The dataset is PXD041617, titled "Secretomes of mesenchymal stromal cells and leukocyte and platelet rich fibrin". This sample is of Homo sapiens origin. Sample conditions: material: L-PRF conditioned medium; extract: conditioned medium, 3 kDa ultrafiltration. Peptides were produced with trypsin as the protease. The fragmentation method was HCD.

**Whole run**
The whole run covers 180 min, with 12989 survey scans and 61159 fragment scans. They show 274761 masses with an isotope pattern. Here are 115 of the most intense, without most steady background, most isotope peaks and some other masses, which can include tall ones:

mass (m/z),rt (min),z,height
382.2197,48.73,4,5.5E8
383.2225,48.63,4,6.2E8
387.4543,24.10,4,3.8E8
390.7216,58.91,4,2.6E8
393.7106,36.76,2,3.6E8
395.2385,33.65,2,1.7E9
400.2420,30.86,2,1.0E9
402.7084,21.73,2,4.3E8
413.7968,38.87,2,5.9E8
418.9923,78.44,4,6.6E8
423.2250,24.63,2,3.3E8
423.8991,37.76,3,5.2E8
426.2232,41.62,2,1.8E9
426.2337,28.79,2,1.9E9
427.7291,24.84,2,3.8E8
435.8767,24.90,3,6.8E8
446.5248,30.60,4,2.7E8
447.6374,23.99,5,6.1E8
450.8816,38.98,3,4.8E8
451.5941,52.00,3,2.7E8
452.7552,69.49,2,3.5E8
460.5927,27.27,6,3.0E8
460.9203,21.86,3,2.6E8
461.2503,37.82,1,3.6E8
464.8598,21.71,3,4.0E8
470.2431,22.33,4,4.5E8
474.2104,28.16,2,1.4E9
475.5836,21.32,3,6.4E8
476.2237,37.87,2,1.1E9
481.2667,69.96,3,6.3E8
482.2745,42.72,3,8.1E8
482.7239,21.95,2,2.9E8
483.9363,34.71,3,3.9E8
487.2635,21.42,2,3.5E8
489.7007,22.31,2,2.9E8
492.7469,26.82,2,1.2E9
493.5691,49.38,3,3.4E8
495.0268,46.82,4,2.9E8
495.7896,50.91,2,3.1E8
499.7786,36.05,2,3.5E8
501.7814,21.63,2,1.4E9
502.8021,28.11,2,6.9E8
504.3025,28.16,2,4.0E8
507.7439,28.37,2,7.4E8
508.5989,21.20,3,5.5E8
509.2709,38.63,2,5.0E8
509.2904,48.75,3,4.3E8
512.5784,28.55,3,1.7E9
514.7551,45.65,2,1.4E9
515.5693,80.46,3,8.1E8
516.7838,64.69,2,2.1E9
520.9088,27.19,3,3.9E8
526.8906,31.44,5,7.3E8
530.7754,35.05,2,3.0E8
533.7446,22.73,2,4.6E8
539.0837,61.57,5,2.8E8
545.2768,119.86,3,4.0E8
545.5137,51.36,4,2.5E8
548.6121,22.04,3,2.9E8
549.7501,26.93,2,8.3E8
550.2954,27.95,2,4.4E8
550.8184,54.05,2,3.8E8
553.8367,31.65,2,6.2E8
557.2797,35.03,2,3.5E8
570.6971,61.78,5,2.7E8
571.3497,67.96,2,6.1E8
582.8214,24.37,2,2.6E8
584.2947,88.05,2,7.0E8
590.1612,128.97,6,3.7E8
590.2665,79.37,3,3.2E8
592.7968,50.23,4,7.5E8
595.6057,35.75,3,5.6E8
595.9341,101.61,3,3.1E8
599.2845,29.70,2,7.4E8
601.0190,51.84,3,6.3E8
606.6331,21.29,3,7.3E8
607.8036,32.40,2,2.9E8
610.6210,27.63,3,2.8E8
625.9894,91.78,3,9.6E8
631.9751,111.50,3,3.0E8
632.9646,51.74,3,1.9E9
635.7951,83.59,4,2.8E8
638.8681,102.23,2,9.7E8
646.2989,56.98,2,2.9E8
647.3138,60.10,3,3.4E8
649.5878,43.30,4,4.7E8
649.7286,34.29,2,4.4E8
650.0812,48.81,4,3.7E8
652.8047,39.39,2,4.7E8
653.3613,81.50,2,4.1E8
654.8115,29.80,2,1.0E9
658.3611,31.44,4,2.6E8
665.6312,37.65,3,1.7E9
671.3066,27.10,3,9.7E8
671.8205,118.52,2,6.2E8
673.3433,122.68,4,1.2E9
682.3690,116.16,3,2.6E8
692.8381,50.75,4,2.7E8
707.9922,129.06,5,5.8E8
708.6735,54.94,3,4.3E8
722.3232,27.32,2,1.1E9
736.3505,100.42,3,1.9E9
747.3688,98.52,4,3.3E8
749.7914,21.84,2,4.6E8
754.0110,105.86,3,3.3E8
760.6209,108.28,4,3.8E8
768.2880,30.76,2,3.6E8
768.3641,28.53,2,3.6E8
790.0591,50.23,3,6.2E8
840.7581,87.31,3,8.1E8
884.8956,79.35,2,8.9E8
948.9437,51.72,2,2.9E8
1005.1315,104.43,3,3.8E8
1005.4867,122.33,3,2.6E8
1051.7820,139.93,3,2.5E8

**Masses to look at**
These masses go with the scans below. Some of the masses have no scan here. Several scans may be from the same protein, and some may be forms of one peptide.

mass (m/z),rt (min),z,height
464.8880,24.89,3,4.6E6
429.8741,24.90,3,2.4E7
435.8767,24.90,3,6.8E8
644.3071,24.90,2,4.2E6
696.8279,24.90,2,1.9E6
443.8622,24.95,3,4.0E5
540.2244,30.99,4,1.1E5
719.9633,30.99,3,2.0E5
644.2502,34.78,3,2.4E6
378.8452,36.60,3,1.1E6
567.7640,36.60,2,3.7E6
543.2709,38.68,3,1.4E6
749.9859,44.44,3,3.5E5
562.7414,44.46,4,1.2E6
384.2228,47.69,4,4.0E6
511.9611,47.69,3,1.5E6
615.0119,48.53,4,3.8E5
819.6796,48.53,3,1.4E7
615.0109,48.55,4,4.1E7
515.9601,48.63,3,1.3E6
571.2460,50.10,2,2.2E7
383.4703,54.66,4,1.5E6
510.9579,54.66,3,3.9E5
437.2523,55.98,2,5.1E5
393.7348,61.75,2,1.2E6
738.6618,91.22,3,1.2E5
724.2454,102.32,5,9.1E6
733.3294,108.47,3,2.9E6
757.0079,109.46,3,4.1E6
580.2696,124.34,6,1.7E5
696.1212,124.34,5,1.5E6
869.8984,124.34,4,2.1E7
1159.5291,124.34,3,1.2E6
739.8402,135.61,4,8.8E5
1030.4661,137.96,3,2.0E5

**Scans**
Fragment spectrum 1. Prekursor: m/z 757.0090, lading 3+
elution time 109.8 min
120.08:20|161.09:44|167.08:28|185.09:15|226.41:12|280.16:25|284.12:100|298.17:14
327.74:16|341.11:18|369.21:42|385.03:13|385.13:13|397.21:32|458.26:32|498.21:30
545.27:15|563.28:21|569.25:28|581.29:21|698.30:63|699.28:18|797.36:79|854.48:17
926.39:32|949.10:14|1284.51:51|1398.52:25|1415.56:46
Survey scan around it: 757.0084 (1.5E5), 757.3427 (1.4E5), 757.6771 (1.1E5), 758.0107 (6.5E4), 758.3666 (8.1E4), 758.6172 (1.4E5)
First choice: SHC(cam)IAEVENDEMPADLPSLAA
Assignment confidence: 99%
Peak annotations: internal PAD at 284.12, b7+ at 797.36, b6+ at 698.30, b11+ at 1284.51, b12+ at 1415.56, y2+ at 161.09, internal PSLA at 369.21, internal PADL at 397.21, y5+ at 458.26, b8+ at 926.39, b4+ at 498.21, b5+ at 569.25, internal PS-H2O at 167.08, b12-NH3+ at 1398.52, b12-H2O++ at 699.28, y9+ at 854.48, internal PS at 185.09, b3+ at 385.13

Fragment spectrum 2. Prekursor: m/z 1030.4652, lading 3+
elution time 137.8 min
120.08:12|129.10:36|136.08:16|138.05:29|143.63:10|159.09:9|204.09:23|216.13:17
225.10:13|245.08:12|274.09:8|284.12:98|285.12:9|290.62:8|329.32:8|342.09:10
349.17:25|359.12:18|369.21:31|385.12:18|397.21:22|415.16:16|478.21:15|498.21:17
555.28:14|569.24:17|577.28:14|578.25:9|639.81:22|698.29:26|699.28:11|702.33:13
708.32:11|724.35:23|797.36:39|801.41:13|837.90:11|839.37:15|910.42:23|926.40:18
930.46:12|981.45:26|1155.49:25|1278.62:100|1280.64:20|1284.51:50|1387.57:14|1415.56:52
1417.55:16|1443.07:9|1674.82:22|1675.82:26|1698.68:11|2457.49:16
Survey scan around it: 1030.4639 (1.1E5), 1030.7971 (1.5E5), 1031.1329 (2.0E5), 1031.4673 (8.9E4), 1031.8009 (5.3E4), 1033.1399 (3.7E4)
Against scan 1, this peptide measures about 820.37 Da heavier. Shared peaks include that scan's b3+, b4+, b5+, b6+, b7+, b8+, b11+ and b12+. Shifted by that mass: that scan's y2+ to 981.45 (y9+ here), y5+ to 1278.62 (y12+ here), y9+ to 1674.82 (y16+ here).
First choice: SHC(cam)IAEVENDEMPADLPSLAADFVESKD
Assignment confidence: 99%
Peak annotations: y12+ at 1278.62, internal PAD at 284.12, b12+ at 1415.56, b11+ at 1284.51, b7+ at 797.36, internal PSLA at 369.21, y16+ isotope at 1675.82, b6+ at 698.29, y9+ at 981.45, y3+ at 349.17, b10+ at 1155.49, y6+ at 724.35, y8+ at 910.42, internal PADL at 397.21, y16+ at 1674.82, y12++ at 639.81, b8+ at 926.40, b3+ at 385.12, internal END at 359.12, b4+ at 498.21, internal SK at 216.13, b5+ at 569.24, internal MPAD at 415.16, y4+ at 478.21, y7+ at 839.37, y5+ at 577.28, internal PSLAAD at 555.28, b2+ at 225.10, imm. F at 120.08, internal DE at 245.08, y16++ at 837.90, b12-H2O++ at 699.28, b15+ at 1698.68, b10++ at 578.25

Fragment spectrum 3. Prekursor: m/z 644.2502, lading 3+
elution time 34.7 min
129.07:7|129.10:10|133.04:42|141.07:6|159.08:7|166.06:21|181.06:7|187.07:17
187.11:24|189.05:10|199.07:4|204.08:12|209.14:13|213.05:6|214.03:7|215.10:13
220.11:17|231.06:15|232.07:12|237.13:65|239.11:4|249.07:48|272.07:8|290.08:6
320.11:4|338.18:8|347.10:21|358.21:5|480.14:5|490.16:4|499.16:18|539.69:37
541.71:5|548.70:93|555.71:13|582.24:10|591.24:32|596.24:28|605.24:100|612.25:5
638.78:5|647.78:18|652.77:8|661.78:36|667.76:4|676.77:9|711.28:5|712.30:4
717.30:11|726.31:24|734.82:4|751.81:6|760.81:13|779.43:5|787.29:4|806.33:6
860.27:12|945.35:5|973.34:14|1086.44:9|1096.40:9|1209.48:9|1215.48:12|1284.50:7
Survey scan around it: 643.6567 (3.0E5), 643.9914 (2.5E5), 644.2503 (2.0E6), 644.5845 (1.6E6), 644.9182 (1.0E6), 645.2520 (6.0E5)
First choice: VHTEC(cam)C(cam)HGDLLEC(cam)ADD
Assignment confidence: 99%
Peak annotations: b10++ at 605.24, b9++ at 548.70, b2+ at 237.13, y2+ at 249.07, imm. C(cam) at 133.04, b9-H2O++ at 539.69, b11++ at 661.78, b10-H2O++ at 596.24, b12++ at 726.31, internal C(cam)AD at 347.10, internal AD at 187.07, y2-H2O+ at 231.06, a2+ at 209.14, internal C(cam)A at 232.07, internal C(cam)A-CO at 204.08, b12-H2O++ at 717.30, b9+ at 1096.40, b10+ at 1209.48, b11-H2O++ at 652.77, internal EC(cam)-H2O at 272.07, b3+ at 338.18, internal AD-CO at 159.08, internal EC(cam) at 290.08, b13++ at 806.33, y4+ at 480.14, internal HT at 239.11, y3+ at 320.11

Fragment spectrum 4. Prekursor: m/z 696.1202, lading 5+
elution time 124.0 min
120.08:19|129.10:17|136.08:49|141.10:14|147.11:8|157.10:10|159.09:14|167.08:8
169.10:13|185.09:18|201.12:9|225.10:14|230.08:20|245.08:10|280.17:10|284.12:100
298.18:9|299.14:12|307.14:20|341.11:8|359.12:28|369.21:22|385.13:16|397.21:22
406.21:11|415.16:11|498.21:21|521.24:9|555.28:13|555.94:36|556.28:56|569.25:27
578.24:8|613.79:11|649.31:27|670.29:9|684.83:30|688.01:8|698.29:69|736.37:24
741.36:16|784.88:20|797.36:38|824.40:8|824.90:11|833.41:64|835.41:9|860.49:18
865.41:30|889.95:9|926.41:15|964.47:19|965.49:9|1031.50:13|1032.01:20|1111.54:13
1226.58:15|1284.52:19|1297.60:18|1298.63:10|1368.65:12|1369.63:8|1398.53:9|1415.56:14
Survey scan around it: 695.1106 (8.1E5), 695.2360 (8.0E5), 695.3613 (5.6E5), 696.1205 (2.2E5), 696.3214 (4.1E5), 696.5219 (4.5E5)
Against scan 2, this peptide measures about 387.19 Da heavier. Shared peaks include that scan's b4+, b5+, b6+, b7+, b8+, b10++, b11+ and b12+. Moved by the same mass: that scan's y3+ to 736.37 (y6+ here), y4+ to 865.41 (y7+ here), y5+ to 964.47 (y8+ here), y6+ to 1111.54 (y9+ here), y7+ to 1226.58 (y10+ here).
First choice: SHC(cam)IAEVENDEMPADLPSLAADFVESKDVC(cam)K
Assignment confidence: 99%
Peak annotations: internal PAD at 284.12, b6+ at 698.29, y15++ at 833.41, y9++ at 556.28, b7+ at 797.36, y15+++ at 555.94, y12++ at 684.83, y7+ at 865.41, internal END at 359.12, y11++ at 649.31, b5+ at 569.25, y6+ at 736.37, internal PADL at 397.21, internal PSLA at 369.21, b4+ at 498.21, y19++ isotope at 1032.01, y2+ at 307.14, internal ND at 230.08, y14++ at 784.88, imm. F at 120.08, y8+ at 964.47, b11+ at 1284.52, y11+ at 1297.60, internal PS at 185.09, y1-H2O+ at 129.10, y13++ at 741.36, b3+ at 385.13, y10+ at 1226.58, b8+ at 926.41, b2+ at 225.10, internal PA-CO at 141.10, b12+ at 1415.56, internal PSLAAD at 555.28, internal PA at 169.10, y19++ at 1031.50, y9+ at 1111.54, y12+ at 1368.65, y3+ at 406.21, y10++ at 613.79, y15-NH3++ at 824.90, internal MPAD at 415.16, internal DE at 245.08, internal LPS-H2O at 280.17, internal PS-CO at 157.10, y4+ at 521.24, b12-NH3+ at 1398.53, internal SL at 201.12, y16++ at 889.95, internal LPS at 298.18, internal END-H2O at 341.11, internal PS-H2O at 167.08, y15-H2O++ at 824.40, b10++ at 578.24, y1+ at 147.11, y19+++ at 688.01

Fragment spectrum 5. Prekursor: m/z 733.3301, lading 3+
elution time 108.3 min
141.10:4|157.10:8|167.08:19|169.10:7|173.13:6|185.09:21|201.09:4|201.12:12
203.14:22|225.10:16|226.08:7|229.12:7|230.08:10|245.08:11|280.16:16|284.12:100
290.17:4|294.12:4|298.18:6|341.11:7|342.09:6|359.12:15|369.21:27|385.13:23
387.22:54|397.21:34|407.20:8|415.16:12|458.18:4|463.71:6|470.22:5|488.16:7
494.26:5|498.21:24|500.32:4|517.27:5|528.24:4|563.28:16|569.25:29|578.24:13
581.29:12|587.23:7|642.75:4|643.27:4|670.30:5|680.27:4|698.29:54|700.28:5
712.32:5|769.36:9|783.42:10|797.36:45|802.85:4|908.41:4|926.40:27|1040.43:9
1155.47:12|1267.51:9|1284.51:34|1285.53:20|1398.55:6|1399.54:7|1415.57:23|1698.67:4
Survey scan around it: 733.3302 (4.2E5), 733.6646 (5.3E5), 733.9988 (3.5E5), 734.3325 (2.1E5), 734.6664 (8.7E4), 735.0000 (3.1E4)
Against scan 1, this peptide measures about 71.04 Da lighter. Shared peaks include that scan's b3+, b4+, b5+, b6+, b7+, b8+, b11+ and b12+. Shifted by that mass: that scan's y5+ to 387.22 (y4+ here).
First choice: SHC(cam)IAEVENDEMPADLPSLA
Assignment confidence: 99%
Peak annotations: internal PAD at 284.12, b6+ at 698.29, y4+ at 387.22, b7+ at 797.36, internal PADL at 397.21, b11+ at 1284.51, b5+ at 569.25, b8+ at 926.40, y4-H2O+ at 369.21, b4+ at 498.21, b3+ at 385.13, b12+ at 1415.57, y2+ at 203.14, internal PS at 185.09, internal PS-H2O at 167.08, internal LPS-H2O at 280.16, b2+ at 225.10, internal END at 359.12, b10++ at 578.24, internal MPAD at 415.16, internal SL at 201.12, b10+ at 1155.47, internal DE at 245.08, y8+ at 783.42, internal ND at 230.08, b9+ at 1040.43, b11-NH3+ at 1267.51, internal PS-CO at 157.10, internal ENDE at 488.16, internal END-H2O at 341.11, internal PA at 169.10, internal EV at 229.12, b12-NH3+ isotope at 1399.54, internal LPS at 298.18, internal SL-CO at 173.13, b12-NH3+ at 1398.55, b8++ at 463.71, a6+ at 670.30, internal PADLP at 494.26, a4+ at 470.22, internal AE at 201.09, b8-H2O+ at 908.41, b6-H2O+ at 680.27, y3+ at 290.17, b11++ at 642.75, internal PA-CO at 141.10, b15+ at 1698.67

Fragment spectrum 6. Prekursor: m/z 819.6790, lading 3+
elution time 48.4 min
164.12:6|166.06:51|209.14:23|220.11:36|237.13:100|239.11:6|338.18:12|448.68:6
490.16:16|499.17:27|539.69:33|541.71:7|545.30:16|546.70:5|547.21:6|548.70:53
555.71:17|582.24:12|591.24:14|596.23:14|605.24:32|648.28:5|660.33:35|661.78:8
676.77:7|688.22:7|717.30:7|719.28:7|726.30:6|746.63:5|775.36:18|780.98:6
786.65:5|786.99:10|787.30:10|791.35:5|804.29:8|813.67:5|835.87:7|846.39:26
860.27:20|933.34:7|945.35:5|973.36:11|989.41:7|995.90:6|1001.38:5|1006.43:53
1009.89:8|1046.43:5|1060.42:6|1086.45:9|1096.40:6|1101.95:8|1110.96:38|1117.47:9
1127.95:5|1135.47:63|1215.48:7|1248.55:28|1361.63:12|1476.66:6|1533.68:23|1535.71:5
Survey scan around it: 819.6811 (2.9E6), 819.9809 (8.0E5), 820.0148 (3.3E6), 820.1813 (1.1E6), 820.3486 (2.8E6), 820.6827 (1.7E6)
Against scan 3, the neutral mass is about 526.29 Da heavier. Shared peaks include scan 3's b2+, b3+, b9+, b9++, b10++, b11++ and b12++. Moved by the same mass: that scan's y2+ to 775.36 (y7+ here), y3+ to 846.39 (y8+ here), y4+ to 1006.43 (y9+ here).
First choice: VHTEC(cam)C(cam)HGDLLEC(cam)ADDRADLA
Assignment confidence: 99%
Peak annotations: b2+ at 237.13, y10+ at 1135.47, b9++ at 548.70, y9+ at 1006.43, y19++ at 1110.96, y6+ at 660.33, b9-H2O++ at 539.69, b10++ at 605.24, y11+ at 1248.55, y8+ at 846.39, y14+ at 1533.68, a2+ at 209.14, y7+ at 775.36, y5+ at 545.30, b10-H2O++ at 596.23, y12+ at 1361.63, b3+ at 338.18, y10-H2O+ at 1117.47, y19-H2O++ at 1101.95, b11++ at 661.78, b12-H2O++ at 717.30, y15++ at 835.87, y13+ at 1476.66, b9+ at 1096.40, y17++ at 995.90, internal HT at 239.11, y18++ at 1060.42, b12++ at 726.30, parent-H2O+++ at 813.67, y20+++ at 786.65, b19++ at 1127.95

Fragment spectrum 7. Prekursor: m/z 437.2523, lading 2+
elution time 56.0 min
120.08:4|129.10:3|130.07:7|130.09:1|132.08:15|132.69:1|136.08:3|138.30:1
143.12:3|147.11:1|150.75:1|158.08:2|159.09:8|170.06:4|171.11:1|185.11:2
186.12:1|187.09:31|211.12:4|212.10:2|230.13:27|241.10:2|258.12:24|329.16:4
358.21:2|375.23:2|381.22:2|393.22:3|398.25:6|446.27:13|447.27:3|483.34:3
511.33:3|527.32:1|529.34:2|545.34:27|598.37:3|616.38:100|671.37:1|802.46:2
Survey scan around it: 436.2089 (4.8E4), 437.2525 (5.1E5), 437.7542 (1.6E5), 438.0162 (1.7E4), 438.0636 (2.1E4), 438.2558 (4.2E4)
First choice: AWAVARLS
Assignment confidence: 99%
Peak annotations: y6+ at 616.38, a2+ at 230.13, y5+ at 545.34, b2+ at 258.12, y4+ at 446.27, imm. W at 159.09, internal AVAR at 398.25, b3+ at 329.16, y7-NH3++ at 393.22, y6-H2O+ at 598.37, internal AV-CO at 143.12, y7+ at 802.46, y3-NH3+ at 358.21, y3+ at 375.23, internal AV at 171.11

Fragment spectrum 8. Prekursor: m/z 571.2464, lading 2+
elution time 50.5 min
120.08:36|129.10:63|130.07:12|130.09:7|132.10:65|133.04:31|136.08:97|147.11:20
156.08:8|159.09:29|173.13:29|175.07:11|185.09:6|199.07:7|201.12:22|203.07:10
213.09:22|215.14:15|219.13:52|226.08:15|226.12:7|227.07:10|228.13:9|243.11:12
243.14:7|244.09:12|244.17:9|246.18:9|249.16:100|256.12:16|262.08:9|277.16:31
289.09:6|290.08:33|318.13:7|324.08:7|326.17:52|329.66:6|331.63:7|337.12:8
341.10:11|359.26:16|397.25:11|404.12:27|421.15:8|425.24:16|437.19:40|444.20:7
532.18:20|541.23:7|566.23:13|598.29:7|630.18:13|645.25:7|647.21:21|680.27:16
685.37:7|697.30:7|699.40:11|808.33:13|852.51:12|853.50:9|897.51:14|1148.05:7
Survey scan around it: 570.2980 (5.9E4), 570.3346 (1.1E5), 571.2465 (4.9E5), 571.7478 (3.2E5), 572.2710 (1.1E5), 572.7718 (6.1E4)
First choice: YIC(cam)ENQDSI
Assignment confidence: 99%
Peak annotations: a2+ at 249.16, imm. Y at 136.08, y1+ at 132.10, y2+ at 219.13, b3+ at 437.19, imm. C(cam) at 133.04, b2+ at 277.16, internal C(cam)EN at 404.12, y2-H2O+ at 201.12, b5+ at 680.27, b6+ at 808.33, b4+ at 566.23, y4-H2O+ at 444.20

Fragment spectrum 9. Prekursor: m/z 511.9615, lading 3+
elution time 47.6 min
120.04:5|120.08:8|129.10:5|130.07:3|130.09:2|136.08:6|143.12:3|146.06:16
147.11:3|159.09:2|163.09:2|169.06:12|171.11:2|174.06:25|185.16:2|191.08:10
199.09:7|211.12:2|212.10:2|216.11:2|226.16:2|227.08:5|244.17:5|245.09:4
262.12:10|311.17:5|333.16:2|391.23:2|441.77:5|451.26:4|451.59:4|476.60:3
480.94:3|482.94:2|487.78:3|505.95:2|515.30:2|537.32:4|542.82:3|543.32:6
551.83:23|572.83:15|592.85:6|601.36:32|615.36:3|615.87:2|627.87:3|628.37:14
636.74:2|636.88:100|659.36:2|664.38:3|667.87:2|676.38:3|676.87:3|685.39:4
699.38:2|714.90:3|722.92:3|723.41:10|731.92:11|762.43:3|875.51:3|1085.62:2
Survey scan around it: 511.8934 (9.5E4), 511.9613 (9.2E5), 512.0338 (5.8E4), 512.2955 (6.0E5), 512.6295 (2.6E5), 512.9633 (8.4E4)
First choice: AW(kyn)AVARLSQRFPK
Assignment confidence: 90%
Peak annotations: y11++ at 636.88, y10++ at 601.36, y9++ at 551.83, y11-NH3++ at 628.37, y12++ at 731.92, b2+ at 262.12, y12-NH3++ at 723.41, imm. F at 120.08, y9-NH3++ at 543.32, y10-NH3++ at 592.85, y1-H2O+ at 129.10, y2+ at 244.17, y6+ at 762.43, y12-H2O++ at 722.92, y1+ at 147.11, y7+ at 875.51, internal AV-CO at 143.12, y11-H2O++ at 627.87, y9-H2O++ at 542.82, b6+ at 659.36, b3+ at 333.16, imm. W at 159.09, y2-H2O+ at 226.16, parent-H2O+++ at 505.95, y9-NH3+ at 1085.62, y1-NH3+ at 130.09, internal AV at 171.11, y3+ at 391.23

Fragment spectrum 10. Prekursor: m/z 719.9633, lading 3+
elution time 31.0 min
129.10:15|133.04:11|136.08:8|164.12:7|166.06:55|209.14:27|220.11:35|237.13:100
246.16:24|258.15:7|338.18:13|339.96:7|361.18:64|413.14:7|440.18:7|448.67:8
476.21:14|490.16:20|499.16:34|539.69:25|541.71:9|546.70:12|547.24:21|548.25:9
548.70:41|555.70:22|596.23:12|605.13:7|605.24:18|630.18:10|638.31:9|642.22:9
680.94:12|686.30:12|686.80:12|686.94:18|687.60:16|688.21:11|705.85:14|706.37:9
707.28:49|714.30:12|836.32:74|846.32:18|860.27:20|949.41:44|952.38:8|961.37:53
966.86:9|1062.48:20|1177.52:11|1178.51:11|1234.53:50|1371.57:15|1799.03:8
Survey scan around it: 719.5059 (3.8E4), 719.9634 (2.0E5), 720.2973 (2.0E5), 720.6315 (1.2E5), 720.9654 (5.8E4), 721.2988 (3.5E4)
Against scan 3, the neutral mass is about 227.14 Da heavier. Recurring here: that scan's b2+, b3+, b9++ and b10++. Shifted by that mass: scan 3's y2+ to 476.21 (y4+ here), y3+ to 547.24 (y5+ here), y4+ to 707.28 (y6+ here).
First choice: VHTEC(cam)C(cam)HGDLLEC(cam)ADDRA
Assignment confidence: 99%
Peak annotations: b2+ at 237.13, y7+ at 836.32, y3+ at 361.18, y16++ at 961.37, y11+ at 1234.53, y6+ at 707.28, y8+ at 949.41, b9++ at 548.70, a2+ at 209.14, b9-H2O++ at 539.69, y2+ at 246.16, y5+ at 547.24, y9+ at 1062.48, b10++ at 605.24, y17+++ at 686.94, y14++ at 846.32, y12+ at 1371.57, y4+ at 476.21, b3+ at 338.18, y12++ isotope at 686.80, parent-NH3+++ at 714.30, b10-H2O++ at 596.23, y12++ at 686.30, y10+ at 1177.52, imm. C(cam) at 133.04, y16-H2O++ at 952.38

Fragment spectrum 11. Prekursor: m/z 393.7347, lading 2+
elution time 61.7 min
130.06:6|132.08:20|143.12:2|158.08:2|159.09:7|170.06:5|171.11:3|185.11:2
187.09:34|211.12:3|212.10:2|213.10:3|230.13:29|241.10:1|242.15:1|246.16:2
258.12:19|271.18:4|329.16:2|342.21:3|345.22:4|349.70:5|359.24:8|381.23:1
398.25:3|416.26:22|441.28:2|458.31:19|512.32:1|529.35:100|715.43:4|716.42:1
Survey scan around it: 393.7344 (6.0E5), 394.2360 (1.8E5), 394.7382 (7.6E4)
Relative to scan 7, this peptide measures about 87.04 Da lighter. The peaks in common include that scan's b2+ and b3+. Shifted by that mass: scan 7's y4+ to 359.24 (y3+ here), y5+ to 458.31 (y4+ here), y6+ to 529.35 (y5+ here), y7+ to 715.43 (y6+ here).
First choice: AWAVARL
Assignment confidence: 98%
Peak annotations: y5+ at 529.35, a2+ at 230.13, b2+ at 258.12, y4+ at 458.31, y3+ at 359.24, imm. W at 159.09, y6-NH3++ at 349.70, y2-NH3+ at 271.18, y6+ at 715.43, internal AV at 171.11, internal AVAR at 398.25, y3-NH3+ at 342.21, b3+ at 329.16, internal AV-CO at 143.12, y4-NH3+ at 441.28, y5-NH3+ at 512.32, internal AVA at 242.15

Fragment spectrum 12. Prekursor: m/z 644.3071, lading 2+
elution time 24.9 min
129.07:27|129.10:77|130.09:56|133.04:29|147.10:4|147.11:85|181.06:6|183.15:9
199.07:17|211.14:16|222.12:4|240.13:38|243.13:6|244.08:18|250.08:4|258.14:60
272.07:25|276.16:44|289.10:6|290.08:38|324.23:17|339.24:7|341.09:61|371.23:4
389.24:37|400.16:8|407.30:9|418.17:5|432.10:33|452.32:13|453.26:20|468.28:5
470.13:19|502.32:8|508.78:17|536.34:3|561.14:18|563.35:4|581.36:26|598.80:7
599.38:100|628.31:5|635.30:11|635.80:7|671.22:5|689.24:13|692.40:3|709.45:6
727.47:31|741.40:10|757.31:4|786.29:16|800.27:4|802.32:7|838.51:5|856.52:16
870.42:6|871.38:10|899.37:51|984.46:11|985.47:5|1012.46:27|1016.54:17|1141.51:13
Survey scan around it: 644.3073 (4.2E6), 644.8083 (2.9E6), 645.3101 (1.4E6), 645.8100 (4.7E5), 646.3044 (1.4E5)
First choice: (pyro)-EC(cam)C(cam)EKPLLEK
Assignment confidence: 90%
Peak annotations: y5+ at 599.38, y1+ at 147.11, y1-H2O+ at 129.10, y2-H2O+ at 258.14, y1-NH3+ at 130.09, b7+ at 899.37, y2+ at 276.16, internal C(cam)E at 290.08, y3+ at 389.24, b3+ at 432.10, y6+ at 727.47, imm. C(cam) at 133.04, b8+ at 1012.46, y5-H2O+ at 581.36, b2+ at 272.07, a2+ at 244.08, b4+ at 561.14, y8++ at 508.78, internal PLL at 324.23, y8+ at 1016.54, internal PL at 211.14, b6+ at 786.29, y7+ at 856.52, internal KPLL at 452.32, b9+ at 1141.51, b5+ at 689.24, parent-H2O++ at 635.30, a8+ at 984.46, a7+ at 871.38, internal PL-CO at 183.15, internal C(cam)EK-H2O at 400.16, y4+ at 502.32, parent-NH3++ at 635.80, internal KPL at 339.24, y6-H2O+ at 709.45, internal LE at 243.13, internal C(cam)EK at 418.17, internal EKPL at 468.28, y7-H2O+ at 838.51, b5-H2O+ at 671.22, y3-H2O+ at 371.23

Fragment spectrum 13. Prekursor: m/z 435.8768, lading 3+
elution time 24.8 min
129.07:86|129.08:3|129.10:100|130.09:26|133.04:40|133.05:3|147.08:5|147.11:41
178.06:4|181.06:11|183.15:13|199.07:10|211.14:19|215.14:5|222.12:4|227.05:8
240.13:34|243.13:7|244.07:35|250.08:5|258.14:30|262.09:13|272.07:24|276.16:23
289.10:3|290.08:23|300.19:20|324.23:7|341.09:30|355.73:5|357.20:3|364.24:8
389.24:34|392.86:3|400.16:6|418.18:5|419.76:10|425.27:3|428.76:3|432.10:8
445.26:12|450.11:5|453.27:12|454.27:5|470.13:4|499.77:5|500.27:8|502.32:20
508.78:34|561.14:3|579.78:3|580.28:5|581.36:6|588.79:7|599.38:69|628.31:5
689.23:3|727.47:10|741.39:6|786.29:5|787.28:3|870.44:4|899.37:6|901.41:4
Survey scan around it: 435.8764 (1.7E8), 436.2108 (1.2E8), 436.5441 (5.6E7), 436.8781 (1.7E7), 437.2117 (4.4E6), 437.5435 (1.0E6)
Against scan 12, the neutral mass is about 18.01 Da heavier. Recurring here: that scan's y1+, y2+, y3+, y4+, y5+, y6+ and y8++. Moved by the same mass: scan 12's b2+ to 290.08, b3+ to 450.11.
First choice: EC(cam)C(cam)EKPLLEK
Assignment confidence: 99%
Peak annotations: y1-H2O+ at 129.10, y5+ at 599.38, y1+ at 147.11, imm. C(cam) at 133.04, y3+ at 389.24, y8++ at 508.78, y2-H2O+ at 258.14, y1-NH3+ at 130.09, b2-H2O+ at 272.07, b2+ at 290.08, y2+ at 276.16, y5++ at 300.19, y4+ at 502.32, internal PL at 211.14, internal PL-CO at 183.15, a2+ at 262.09, internal PLLE at 453.27, y7-H2O++ at 419.76, y6+ at 727.47, y8-NH3++ at 500.27, b3-H2O+ at 432.10, y6++ at 364.24, internal PLL at 324.23, y9++ at 588.79, internal LE at 243.13, internal C(cam)EK-H2O at 400.16, b7-H2O+ at 899.37, y5-H2O+ at 581.36, b3+ at 450.11, y9-NH3++ at 580.28, b6-H2O+ at 786.29, internal LE-CO at 215.14, y8-H2O++ at 499.77, y6-NH3++ at 355.73, internal C(cam)EK at 418.18, b4-H2O+ at 561.14, y7++ at 428.76, y9+++ at 392.86, b5-H2O+ at 689.23, b6-NH3+ at 787.28

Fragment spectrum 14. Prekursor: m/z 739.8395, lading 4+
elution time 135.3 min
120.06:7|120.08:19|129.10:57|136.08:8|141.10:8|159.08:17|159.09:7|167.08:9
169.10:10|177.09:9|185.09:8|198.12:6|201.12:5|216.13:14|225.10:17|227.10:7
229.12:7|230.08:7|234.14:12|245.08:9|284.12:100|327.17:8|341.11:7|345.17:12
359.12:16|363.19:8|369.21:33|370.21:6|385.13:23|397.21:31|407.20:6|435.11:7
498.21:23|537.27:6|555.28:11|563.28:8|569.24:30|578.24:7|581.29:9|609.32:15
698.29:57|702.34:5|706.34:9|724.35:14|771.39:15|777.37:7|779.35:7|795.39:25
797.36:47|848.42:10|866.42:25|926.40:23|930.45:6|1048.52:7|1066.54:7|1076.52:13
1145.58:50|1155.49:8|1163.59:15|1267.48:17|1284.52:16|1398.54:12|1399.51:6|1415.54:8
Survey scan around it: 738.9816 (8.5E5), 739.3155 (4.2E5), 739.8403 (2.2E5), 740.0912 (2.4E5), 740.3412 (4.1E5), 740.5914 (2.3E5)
First choice: unknown

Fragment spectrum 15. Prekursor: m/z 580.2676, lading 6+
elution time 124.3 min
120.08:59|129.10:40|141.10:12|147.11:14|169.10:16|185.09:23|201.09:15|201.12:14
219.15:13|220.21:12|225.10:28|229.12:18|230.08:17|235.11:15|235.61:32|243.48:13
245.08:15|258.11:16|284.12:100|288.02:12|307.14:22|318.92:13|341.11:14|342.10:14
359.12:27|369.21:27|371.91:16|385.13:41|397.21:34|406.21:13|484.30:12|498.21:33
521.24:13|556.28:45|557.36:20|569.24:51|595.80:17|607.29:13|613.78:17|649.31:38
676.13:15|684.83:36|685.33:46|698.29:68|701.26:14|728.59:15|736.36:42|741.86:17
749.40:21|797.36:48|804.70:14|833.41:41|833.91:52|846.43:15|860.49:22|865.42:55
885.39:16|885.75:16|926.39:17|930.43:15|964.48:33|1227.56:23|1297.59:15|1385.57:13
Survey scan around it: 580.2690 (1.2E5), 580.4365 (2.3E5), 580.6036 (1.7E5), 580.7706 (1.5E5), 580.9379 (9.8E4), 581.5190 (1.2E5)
Same neutral mass as scan 4, in a different charge state and at about the same time. Shared peaks include scan 4's y7+, y8+, y9++, y10++, y11+, y11++, y12++ and y15++.
First choice: SHC(cam)IAEVENDEMPADLPSLAADFVESKDVC(cam)K
Assignment confidence: 99%
Peak annotations: internal PAD at 284.12, b6+ at 698.29, imm. F at 120.08, y7+ at 865.42, y15++ isotope at 833.91, b5+ at 569.24, b7+ at 797.36, y12++ isotope at 685.33, y9++ at 556.28, y6+ at 736.36, y15++ at 833.41, b3+ at 385.13, y1-H2O+ at 129.10, y11++ at 649.31, y12++ at 684.83, internal PADL at 397.21, b4+ at 498.21, y8+ at 964.48, b2+ at 225.10, internal END at 359.12, internal PSLA at 369.21, internal PS at 185.09, y2+ at 307.14, internal EV at 229.12, y10++ at 613.78, b8+ at 926.39, internal ND at 230.08, internal PA at 169.10, internal AAD at 258.11, internal DE at 245.08, y11+ at 1297.59, internal AE at 201.09, internal SL at 201.12, internal END-H2O at 341.11, y1+ at 147.11, y3+ at 406.21, y4+ at 521.24, internal PA-CO at 141.10

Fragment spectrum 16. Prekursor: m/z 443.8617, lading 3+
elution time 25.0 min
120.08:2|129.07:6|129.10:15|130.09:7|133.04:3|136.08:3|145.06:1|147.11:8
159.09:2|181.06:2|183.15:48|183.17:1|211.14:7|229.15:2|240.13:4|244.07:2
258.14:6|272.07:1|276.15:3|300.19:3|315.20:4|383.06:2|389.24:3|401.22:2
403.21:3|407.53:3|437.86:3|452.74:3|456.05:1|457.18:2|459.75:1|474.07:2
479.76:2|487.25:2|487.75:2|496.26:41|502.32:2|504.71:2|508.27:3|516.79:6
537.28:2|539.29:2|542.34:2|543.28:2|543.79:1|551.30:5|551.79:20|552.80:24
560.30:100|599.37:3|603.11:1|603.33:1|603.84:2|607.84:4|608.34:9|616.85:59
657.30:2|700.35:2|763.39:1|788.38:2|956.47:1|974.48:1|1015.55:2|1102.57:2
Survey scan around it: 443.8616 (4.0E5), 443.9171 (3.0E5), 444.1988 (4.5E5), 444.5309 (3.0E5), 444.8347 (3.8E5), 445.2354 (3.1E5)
First choice: EC(cam)C(cam)EKPLLEK plus an aluminium ion in place of three protons (+23.958 Da), site not determined
Assignment confidence: 40%
Peak annotations: y1-H2O+ at 129.10, y1+ at 147.11, y1-NH3+ at 130.09, y2-H2O+ at 258.14, imm. C(cam) at 133.04, y2+ at 276.15, y5++ at 300.19, parent-H2O+++ at 437.86, y3+ at 389.24, y5+ at 599.37, y4+ at 502.32, b2-H2O+ at 272.07, b4+ at 603.11

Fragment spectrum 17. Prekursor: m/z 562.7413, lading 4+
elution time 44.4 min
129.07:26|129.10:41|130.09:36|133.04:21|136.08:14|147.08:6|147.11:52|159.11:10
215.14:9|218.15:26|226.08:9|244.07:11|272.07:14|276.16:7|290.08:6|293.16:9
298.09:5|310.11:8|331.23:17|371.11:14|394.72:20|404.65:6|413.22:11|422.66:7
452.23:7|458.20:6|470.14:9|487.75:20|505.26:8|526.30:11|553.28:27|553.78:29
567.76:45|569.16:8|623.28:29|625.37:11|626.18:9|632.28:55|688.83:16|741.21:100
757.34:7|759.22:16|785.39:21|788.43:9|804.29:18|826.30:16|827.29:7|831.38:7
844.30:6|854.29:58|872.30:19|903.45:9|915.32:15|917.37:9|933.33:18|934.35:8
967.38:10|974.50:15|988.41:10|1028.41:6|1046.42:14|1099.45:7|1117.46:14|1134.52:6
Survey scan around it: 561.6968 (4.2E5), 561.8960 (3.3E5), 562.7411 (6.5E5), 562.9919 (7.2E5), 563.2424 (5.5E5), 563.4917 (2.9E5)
First choice: EC(cam)C(cam)HGDLLEC(cam)ADDRADLAK
Assignment confidence: 99%
Peak annotations: b6-H2O+ at 741.21, b7-H2O+ at 854.29, y11++ at 632.28, y1+ at 147.11, y10++ at 567.76, y1-H2O+ at 129.10, y1-NH3+ at 130.09, y11-H2O++ at 623.28, y2+ at 218.15, imm. C(cam) at 133.04, y7++ at 394.72, y9++ at 487.75, b7+ at 872.30, y3+ at 331.23, b6+ at 759.22, y12++ at 688.83, y9+ at 974.50, b6-H2O++ at 371.11, b2-H2O+ at 272.07, b8-H2O+ at 967.38, internal C(cam)HGD at 470.14, y8+ at 903.45, b5-H2O+ at 626.18, y7+ at 788.43, b4-H2O+ at 569.16, internal HGD at 310.11, y8++ at 452.23, b2+ at 290.08, a7+ at 844.30, y10+ at 1134.52, internal ADDR at 458.20, internal C(cam)H at 298.09

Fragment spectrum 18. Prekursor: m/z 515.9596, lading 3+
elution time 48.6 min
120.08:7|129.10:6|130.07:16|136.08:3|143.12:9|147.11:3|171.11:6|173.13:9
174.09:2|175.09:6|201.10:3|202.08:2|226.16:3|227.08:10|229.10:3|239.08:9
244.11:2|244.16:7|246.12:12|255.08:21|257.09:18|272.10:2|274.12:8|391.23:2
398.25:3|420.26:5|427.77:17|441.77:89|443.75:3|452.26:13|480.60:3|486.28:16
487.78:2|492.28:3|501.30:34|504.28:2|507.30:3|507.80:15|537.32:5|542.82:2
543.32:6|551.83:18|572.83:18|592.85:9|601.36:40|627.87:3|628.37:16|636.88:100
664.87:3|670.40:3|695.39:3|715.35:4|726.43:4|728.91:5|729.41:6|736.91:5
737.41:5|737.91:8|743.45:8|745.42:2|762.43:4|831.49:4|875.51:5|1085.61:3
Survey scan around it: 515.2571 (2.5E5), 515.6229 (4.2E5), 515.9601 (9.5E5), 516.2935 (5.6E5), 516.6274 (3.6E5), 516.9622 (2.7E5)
Against scan 9, the neutral mass is about 11.99 Da heavier. Recurring here: that scan's y1+, y2+, y3+, y6+, y7+, y9++, y10++ and y11++. Shifted by that mass, divided by the ion's charge: scan 9's b2+ to 274.12, y12++ to 737.91.
First choice: AW(ox)AVARLSQRFPK
Assignment confidence: 90%
Peak annotations: y11++ at 636.88, y10++ at 601.36, y9++ at 551.83, y11-NH3++ at 628.37, y8-NH3++ at 507.80, a2+ at 246.12, y10-NH3++ at 592.85, internal AV-CO at 143.12, b2+ at 274.12, y12++ at 737.91, imm. F at 120.08, y2+ at 244.16, y1-H2O+ at 129.10, y12-NH3++ at 729.41, internal AV at 171.11, y9-NH3++ at 543.32, y12-H2O++ at 728.91, y7+ at 875.51, y6+ at 762.43, y1+ at 147.11, y9-NH3+ at 1085.61, y8-H2O++ at 507.30, y2-H2O+ at 226.16, y12+++ at 492.28, internal AVAR at 398.25, y11-H2O++ at 627.87, y3+ at 391.23, y9-H2O++ at 542.82

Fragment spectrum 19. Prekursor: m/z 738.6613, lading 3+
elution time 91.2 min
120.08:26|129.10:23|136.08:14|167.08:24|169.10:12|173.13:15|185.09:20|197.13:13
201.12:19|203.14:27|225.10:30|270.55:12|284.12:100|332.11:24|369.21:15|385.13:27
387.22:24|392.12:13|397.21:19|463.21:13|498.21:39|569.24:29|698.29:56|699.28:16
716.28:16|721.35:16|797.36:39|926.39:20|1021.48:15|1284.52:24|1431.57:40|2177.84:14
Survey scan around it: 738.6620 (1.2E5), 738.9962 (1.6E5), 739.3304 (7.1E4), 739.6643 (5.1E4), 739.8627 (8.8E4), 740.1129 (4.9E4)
Compared with scan 5, the neutral mass is about 15.99 Da heavier. The peaks in common include scan 5's b4+, b5+, b6+, b7+, b8+, b11+, y2+ and y4+. Shifted by that mass: that scan's b12+ to 1431.57.
First choice: SHC(cam)IAEVENDEM(ox)PADLPSLA
Assignment confidence: 99%
Peak annotations: internal PAD at 284.12, b6+ at 698.29, b12+ at 1431.57, b4+ at 498.21, b7+ at 797.36, b2+ at 225.10, b5+ at 569.24, y2+ at 203.14, b3+ at 385.13, b11+ at 1284.52, y4+ at 387.22, internal PS-H2O at 167.08, b8+ at 926.39, internal PS at 185.09, internal PADL at 397.21, internal SL at 201.12, b12++ at 716.28, y4-H2O+ at 369.21, internal SL-CO at 173.13, internal PA at 169.10

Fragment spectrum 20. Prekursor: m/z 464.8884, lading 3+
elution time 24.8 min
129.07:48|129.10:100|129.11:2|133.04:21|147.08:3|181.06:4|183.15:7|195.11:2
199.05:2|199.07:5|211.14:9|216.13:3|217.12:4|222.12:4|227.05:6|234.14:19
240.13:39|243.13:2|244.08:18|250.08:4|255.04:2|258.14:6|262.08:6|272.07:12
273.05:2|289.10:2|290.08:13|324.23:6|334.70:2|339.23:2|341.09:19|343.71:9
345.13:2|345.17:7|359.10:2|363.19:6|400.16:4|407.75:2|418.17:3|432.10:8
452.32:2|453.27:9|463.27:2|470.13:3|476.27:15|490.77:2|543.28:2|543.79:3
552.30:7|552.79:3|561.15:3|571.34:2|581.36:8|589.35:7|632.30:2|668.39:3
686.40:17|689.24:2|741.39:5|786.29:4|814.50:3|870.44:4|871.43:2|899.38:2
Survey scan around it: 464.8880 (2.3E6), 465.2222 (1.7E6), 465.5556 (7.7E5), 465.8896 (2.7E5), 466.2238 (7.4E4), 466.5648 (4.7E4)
Relative to scan 13, the neutral mass is about 87.03 Da heavier. Recurring here: that scan's b2+. Moved by the same mass: scan 13's y1+ to 234.14 (y2+ here), y2+ to 363.19 (y3+ here), y3+ to 476.27 (y4+ here), y4+ to 589.35 (y5+ here), y5+ to 686.40 (y6+ here).
First choice: EC(cam)C(cam)EKPLLEKS
Assignment confidence: 99%
Peak annotations: imm. C(cam) at 133.04, y2+ at 234.14, y6+ at 686.40, y4+ at 476.27, b2+ at 290.08, b2-H2O+ at 272.07, y6++ at 343.71, internal PLLE at 453.27, b3-H2O+ at 432.10, internal PLLEK at 581.36, y9++ at 552.30, y3-H2O+ at 345.17, y5+ at 589.35, y3+ at 363.19, internal PLL at 324.23, a2+ at 262.08, b6-H2O+ at 786.29, y2-NH3+ at 217.12, internal C(cam)EK-H2O at 400.16, b4-H2O+ at 561.15, y7+ at 814.50, y2-H2O+ at 216.13, y9-NH3++ at 543.79, internal C(cam)EK at 418.17, y6-H2O+ at 668.39, y7++ at 407.75, y9-H2O++ at 543.28, b7-H2O+ at 899.38, b5-H2O++ at 345.13, internal KPLL at 452.32, y5-H2O+ at 571.34, y8-H2O++ at 463.27, y6-H2O++ at 334.70, y10++ at 632.30, b5-H2O+ at 689.24

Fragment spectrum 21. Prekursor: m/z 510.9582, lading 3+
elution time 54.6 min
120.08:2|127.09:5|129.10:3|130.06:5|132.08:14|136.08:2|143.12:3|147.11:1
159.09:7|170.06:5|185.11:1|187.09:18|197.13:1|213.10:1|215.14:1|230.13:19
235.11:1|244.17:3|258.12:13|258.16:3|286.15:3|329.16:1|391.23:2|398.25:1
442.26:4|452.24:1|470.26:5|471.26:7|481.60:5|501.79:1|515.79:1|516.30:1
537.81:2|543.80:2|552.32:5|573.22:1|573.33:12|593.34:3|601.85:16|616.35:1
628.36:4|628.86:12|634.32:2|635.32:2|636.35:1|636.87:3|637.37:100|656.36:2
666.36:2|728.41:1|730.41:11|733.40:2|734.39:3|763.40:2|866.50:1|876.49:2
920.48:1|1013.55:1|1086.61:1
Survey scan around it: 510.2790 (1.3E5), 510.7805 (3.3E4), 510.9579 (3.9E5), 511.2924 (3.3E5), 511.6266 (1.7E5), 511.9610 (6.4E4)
Relative to scan 9, the neutral mass is about 3.01 Da lighter. The peaks in common include that scan's y1+, y2+ and y3+. Shifted by that mass, divided by the ion's charge: scan 9's y12++ to 730.41.
First choice: AWAVARLSQ(deam)RFPK
Assignment confidence: 95%
Peak annotations: y11++ at 637.37, a2+ at 230.13, y10++ at 601.85, b2+ at 258.12, y11-NH3++ at 628.86, y12++ at 730.41, imm. W at 159.09, y9++ at 552.32, y11-H2O++ at 628.36, y10-NH3++ at 593.34, y2+ at 244.17, y1-H2O+ at 129.10, imm. F at 120.08, y7+ at 876.49, y6+ at 763.40, y9-NH3++ at 543.80, y3+ at 391.23, internal AVAR at 398.25, y1+ at 147.11, b3+ at 329.16, y9-NH3+ at 1086.61

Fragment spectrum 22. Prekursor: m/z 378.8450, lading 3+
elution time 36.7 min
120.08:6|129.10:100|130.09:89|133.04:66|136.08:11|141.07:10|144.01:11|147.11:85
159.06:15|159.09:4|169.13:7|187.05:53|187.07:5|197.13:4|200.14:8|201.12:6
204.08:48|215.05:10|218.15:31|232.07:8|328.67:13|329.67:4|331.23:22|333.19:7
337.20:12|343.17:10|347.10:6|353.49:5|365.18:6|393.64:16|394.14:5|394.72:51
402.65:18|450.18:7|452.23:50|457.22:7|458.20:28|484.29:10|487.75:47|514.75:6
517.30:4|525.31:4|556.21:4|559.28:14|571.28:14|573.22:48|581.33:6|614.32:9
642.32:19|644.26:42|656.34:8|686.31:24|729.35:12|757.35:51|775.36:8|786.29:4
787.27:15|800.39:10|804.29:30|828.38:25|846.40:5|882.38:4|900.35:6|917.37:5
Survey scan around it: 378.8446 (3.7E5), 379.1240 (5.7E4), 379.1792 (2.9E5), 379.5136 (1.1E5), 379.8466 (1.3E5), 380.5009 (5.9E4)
Compared with scan 17, the neutral mass is about 1113.42 Da lighter. Shared peaks include that scan's y1+, y2+, y3+, y7++, y8++ and y9++.
First choice: C(cam)ADDRADLAK
Assignment confidence: 99%
Peak annotations: y1-H2O+ at 129.10, y1-NH3+ at 130.09, y1+ at 147.11, a1+ at 133.04, y7++ at 394.72, y8++ at 452.23, a2+ at 204.08, y9++ at 487.75, y2+ at 218.15, b7+ at 804.29, internal ADDR at 458.20, y3+ at 331.23, b7++ at 402.65, b7-H2O++ at 393.64, b7-NH3+ at 787.27, y6++ at 337.20, internal DRA at 343.17, y2-H2O+ at 200.14, b2+ at 232.07, b8-H2O++ at 450.18, b3+ at 347.10, b8-NH3+ at 900.35, y2-NH3+ at 201.12, b7-NH3++ at 394.14, b8+ at 917.37, y5+ at 517.30

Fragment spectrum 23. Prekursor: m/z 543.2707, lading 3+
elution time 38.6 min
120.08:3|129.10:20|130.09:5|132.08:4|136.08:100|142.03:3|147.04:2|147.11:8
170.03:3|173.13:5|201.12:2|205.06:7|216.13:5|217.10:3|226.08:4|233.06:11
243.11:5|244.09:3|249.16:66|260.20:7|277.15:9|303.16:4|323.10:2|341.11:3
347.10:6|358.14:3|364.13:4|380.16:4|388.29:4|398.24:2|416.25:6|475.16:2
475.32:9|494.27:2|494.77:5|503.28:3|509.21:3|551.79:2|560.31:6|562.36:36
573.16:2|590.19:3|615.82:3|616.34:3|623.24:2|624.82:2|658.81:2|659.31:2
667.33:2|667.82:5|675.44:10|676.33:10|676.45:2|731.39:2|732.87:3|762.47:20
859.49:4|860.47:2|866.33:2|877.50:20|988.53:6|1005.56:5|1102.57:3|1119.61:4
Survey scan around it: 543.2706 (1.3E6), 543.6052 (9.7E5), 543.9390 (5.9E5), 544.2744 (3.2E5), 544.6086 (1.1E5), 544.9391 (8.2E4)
First choice: YICENQDSISSKLK
Assignment confidence: 99%
Peak annotations: imm. Y at 136.08, a2+ at 249.16, y5+ at 562.36, y1-H2O+ at 129.10, y7+ at 762.47, y8+ at 877.50, internal CE at 233.06, y12++ at 676.33, y6+ at 675.44, b2+ at 277.15, y4+ at 475.32, y1+ at 147.11, y2+ at 260.20, internal CE-CO at 205.06, y10++ at 560.31, y9-NH3+ at 988.53, internal ISSK at 416.25, internal CEN at 347.10, y9+ at 1005.56, internal NQ at 243.11, internal SK at 216.13, y9-NH3++ at 494.77, y1-NH3+ at 130.09, y12-NH3++ at 667.82, internal SI-CO at 173.13, internal EN-H2O at 226.08, y3+ at 388.29, internal SSK at 303.16, b3+ at 380.16, y8-H2O+ at 859.49, internal IC at 217.10, y9++ at 503.28, b4+ at 509.21, internal EN at 244.09, y13++ at 732.87, internal NQD at 358.14, y11-H2O++ at 615.82, y10-NH3+ at 1102.57, y11++ at 624.82, y9-H2O++ at 494.27, internal CENQ at 475.16, y10-NH3++ at 551.79, b5+ at 623.24, y12-H2O++ at 667.33, y8-NH3+ at 860.47, internal SI at 201.12, b7+ at 866.33

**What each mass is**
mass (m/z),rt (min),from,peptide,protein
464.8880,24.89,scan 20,EC(cam)C(cam)EKPLLEKS,ALB
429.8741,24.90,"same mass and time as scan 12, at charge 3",(pyro)-EC(cam)C(cam)EKPLLEK,ALB
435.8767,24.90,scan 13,EC(cam)C(cam)EKPLLEK,ALB
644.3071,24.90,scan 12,(pyro)-EC(cam)C(cam)EKPLLEK,ALB
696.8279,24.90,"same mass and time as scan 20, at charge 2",EC(cam)C(cam)EKPLLEKS,ALB
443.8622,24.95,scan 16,"EC(cam)C(cam)EKPLLEK and an aluminium ion in place of three protons (+23.958 Da), position not fixed by the fragments (only a guess)","ALB, if the peptide is right"
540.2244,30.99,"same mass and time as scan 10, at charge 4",VHTEC(cam)C(cam)HGDLLEC(cam)ADDRA,ALB
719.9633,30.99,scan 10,VHTEC(cam)C(cam)HGDLLEC(cam)ADDRA,ALB
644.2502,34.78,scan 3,VHTEC(cam)C(cam)HGDLLEC(cam)ADD,ALB
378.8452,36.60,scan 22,C(cam)ADDRADLAK,ALB
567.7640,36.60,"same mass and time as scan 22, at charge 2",C(cam)ADDRADLAK,ALB
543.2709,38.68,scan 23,YICENQDSISSKLK,ALB
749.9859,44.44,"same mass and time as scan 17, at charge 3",EC(cam)C(cam)HGDLLEC(cam)ADDRADLAK,ALB
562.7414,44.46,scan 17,EC(cam)C(cam)HGDLLEC(cam)ADDRADLAK,ALB
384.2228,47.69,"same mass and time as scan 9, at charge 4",AW(kyn)AVARLSQRFPK,ALB
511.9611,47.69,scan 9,AW(kyn)AVARLSQRFPK,ALB
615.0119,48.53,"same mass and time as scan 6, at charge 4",VHTEC(cam)C(cam)HGDLLEC(cam)ADDRADLA,ALB
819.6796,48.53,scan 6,VHTEC(cam)C(cam)HGDLLEC(cam)ADDRADLA,ALB
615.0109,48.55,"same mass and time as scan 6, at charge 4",VHTEC(cam)C(cam)HGDLLEC(cam)ADDRADLA,ALB
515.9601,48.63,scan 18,AW(ox)AVARLSQRFPK,ALB
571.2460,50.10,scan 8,YIC(cam)ENQDSI,ALB
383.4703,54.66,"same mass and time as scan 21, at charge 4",AWAVARLSQ(deam)RFPK,ALB
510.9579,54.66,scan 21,AWAVARLSQ(deam)RFPK,ALB
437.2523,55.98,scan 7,AWAVARLS,ALB
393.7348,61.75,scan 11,AWAVARL,ALB
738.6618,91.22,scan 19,SHC(cam)IAEVENDEM(ox)PADLPSLA,ALB
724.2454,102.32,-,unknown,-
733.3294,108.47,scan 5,SHC(cam)IAEVENDEMPADLPSLA,ALB
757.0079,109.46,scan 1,SHC(cam)IAEVENDEMPADLPSLAA,ALB
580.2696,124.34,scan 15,SHC(cam)IAEVENDEMPADLPSLAADFVESKDVC(cam)K,ALB
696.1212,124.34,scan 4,SHC(cam)IAEVENDEMPADLPSLAADFVESKDVC(cam)K,ALB
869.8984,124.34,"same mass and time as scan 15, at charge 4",SHC(cam)IAEVENDEMPADLPSLAADFVESKDVC(cam)K,ALB
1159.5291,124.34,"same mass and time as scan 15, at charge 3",SHC(cam)IAEVENDEMPADLPSLAADFVESKDVC(cam)K,ALB
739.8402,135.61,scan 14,unknown,-
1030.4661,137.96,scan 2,SHC(cam)IAEVENDEMPADLPSLAADFVESKD,ALB

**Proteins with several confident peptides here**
- Scans 1, 2, 3, 4, 5, 6, 7, 8, 9, 10, 11, 12, 13, 15, 17, 18, 19, 20, 21, 22 and 23: 16 peptides of Albumin (ALB, P02768). These scans cover residues 237-249 and 265-341 of its 609 residues. Scan 16 may belong here too.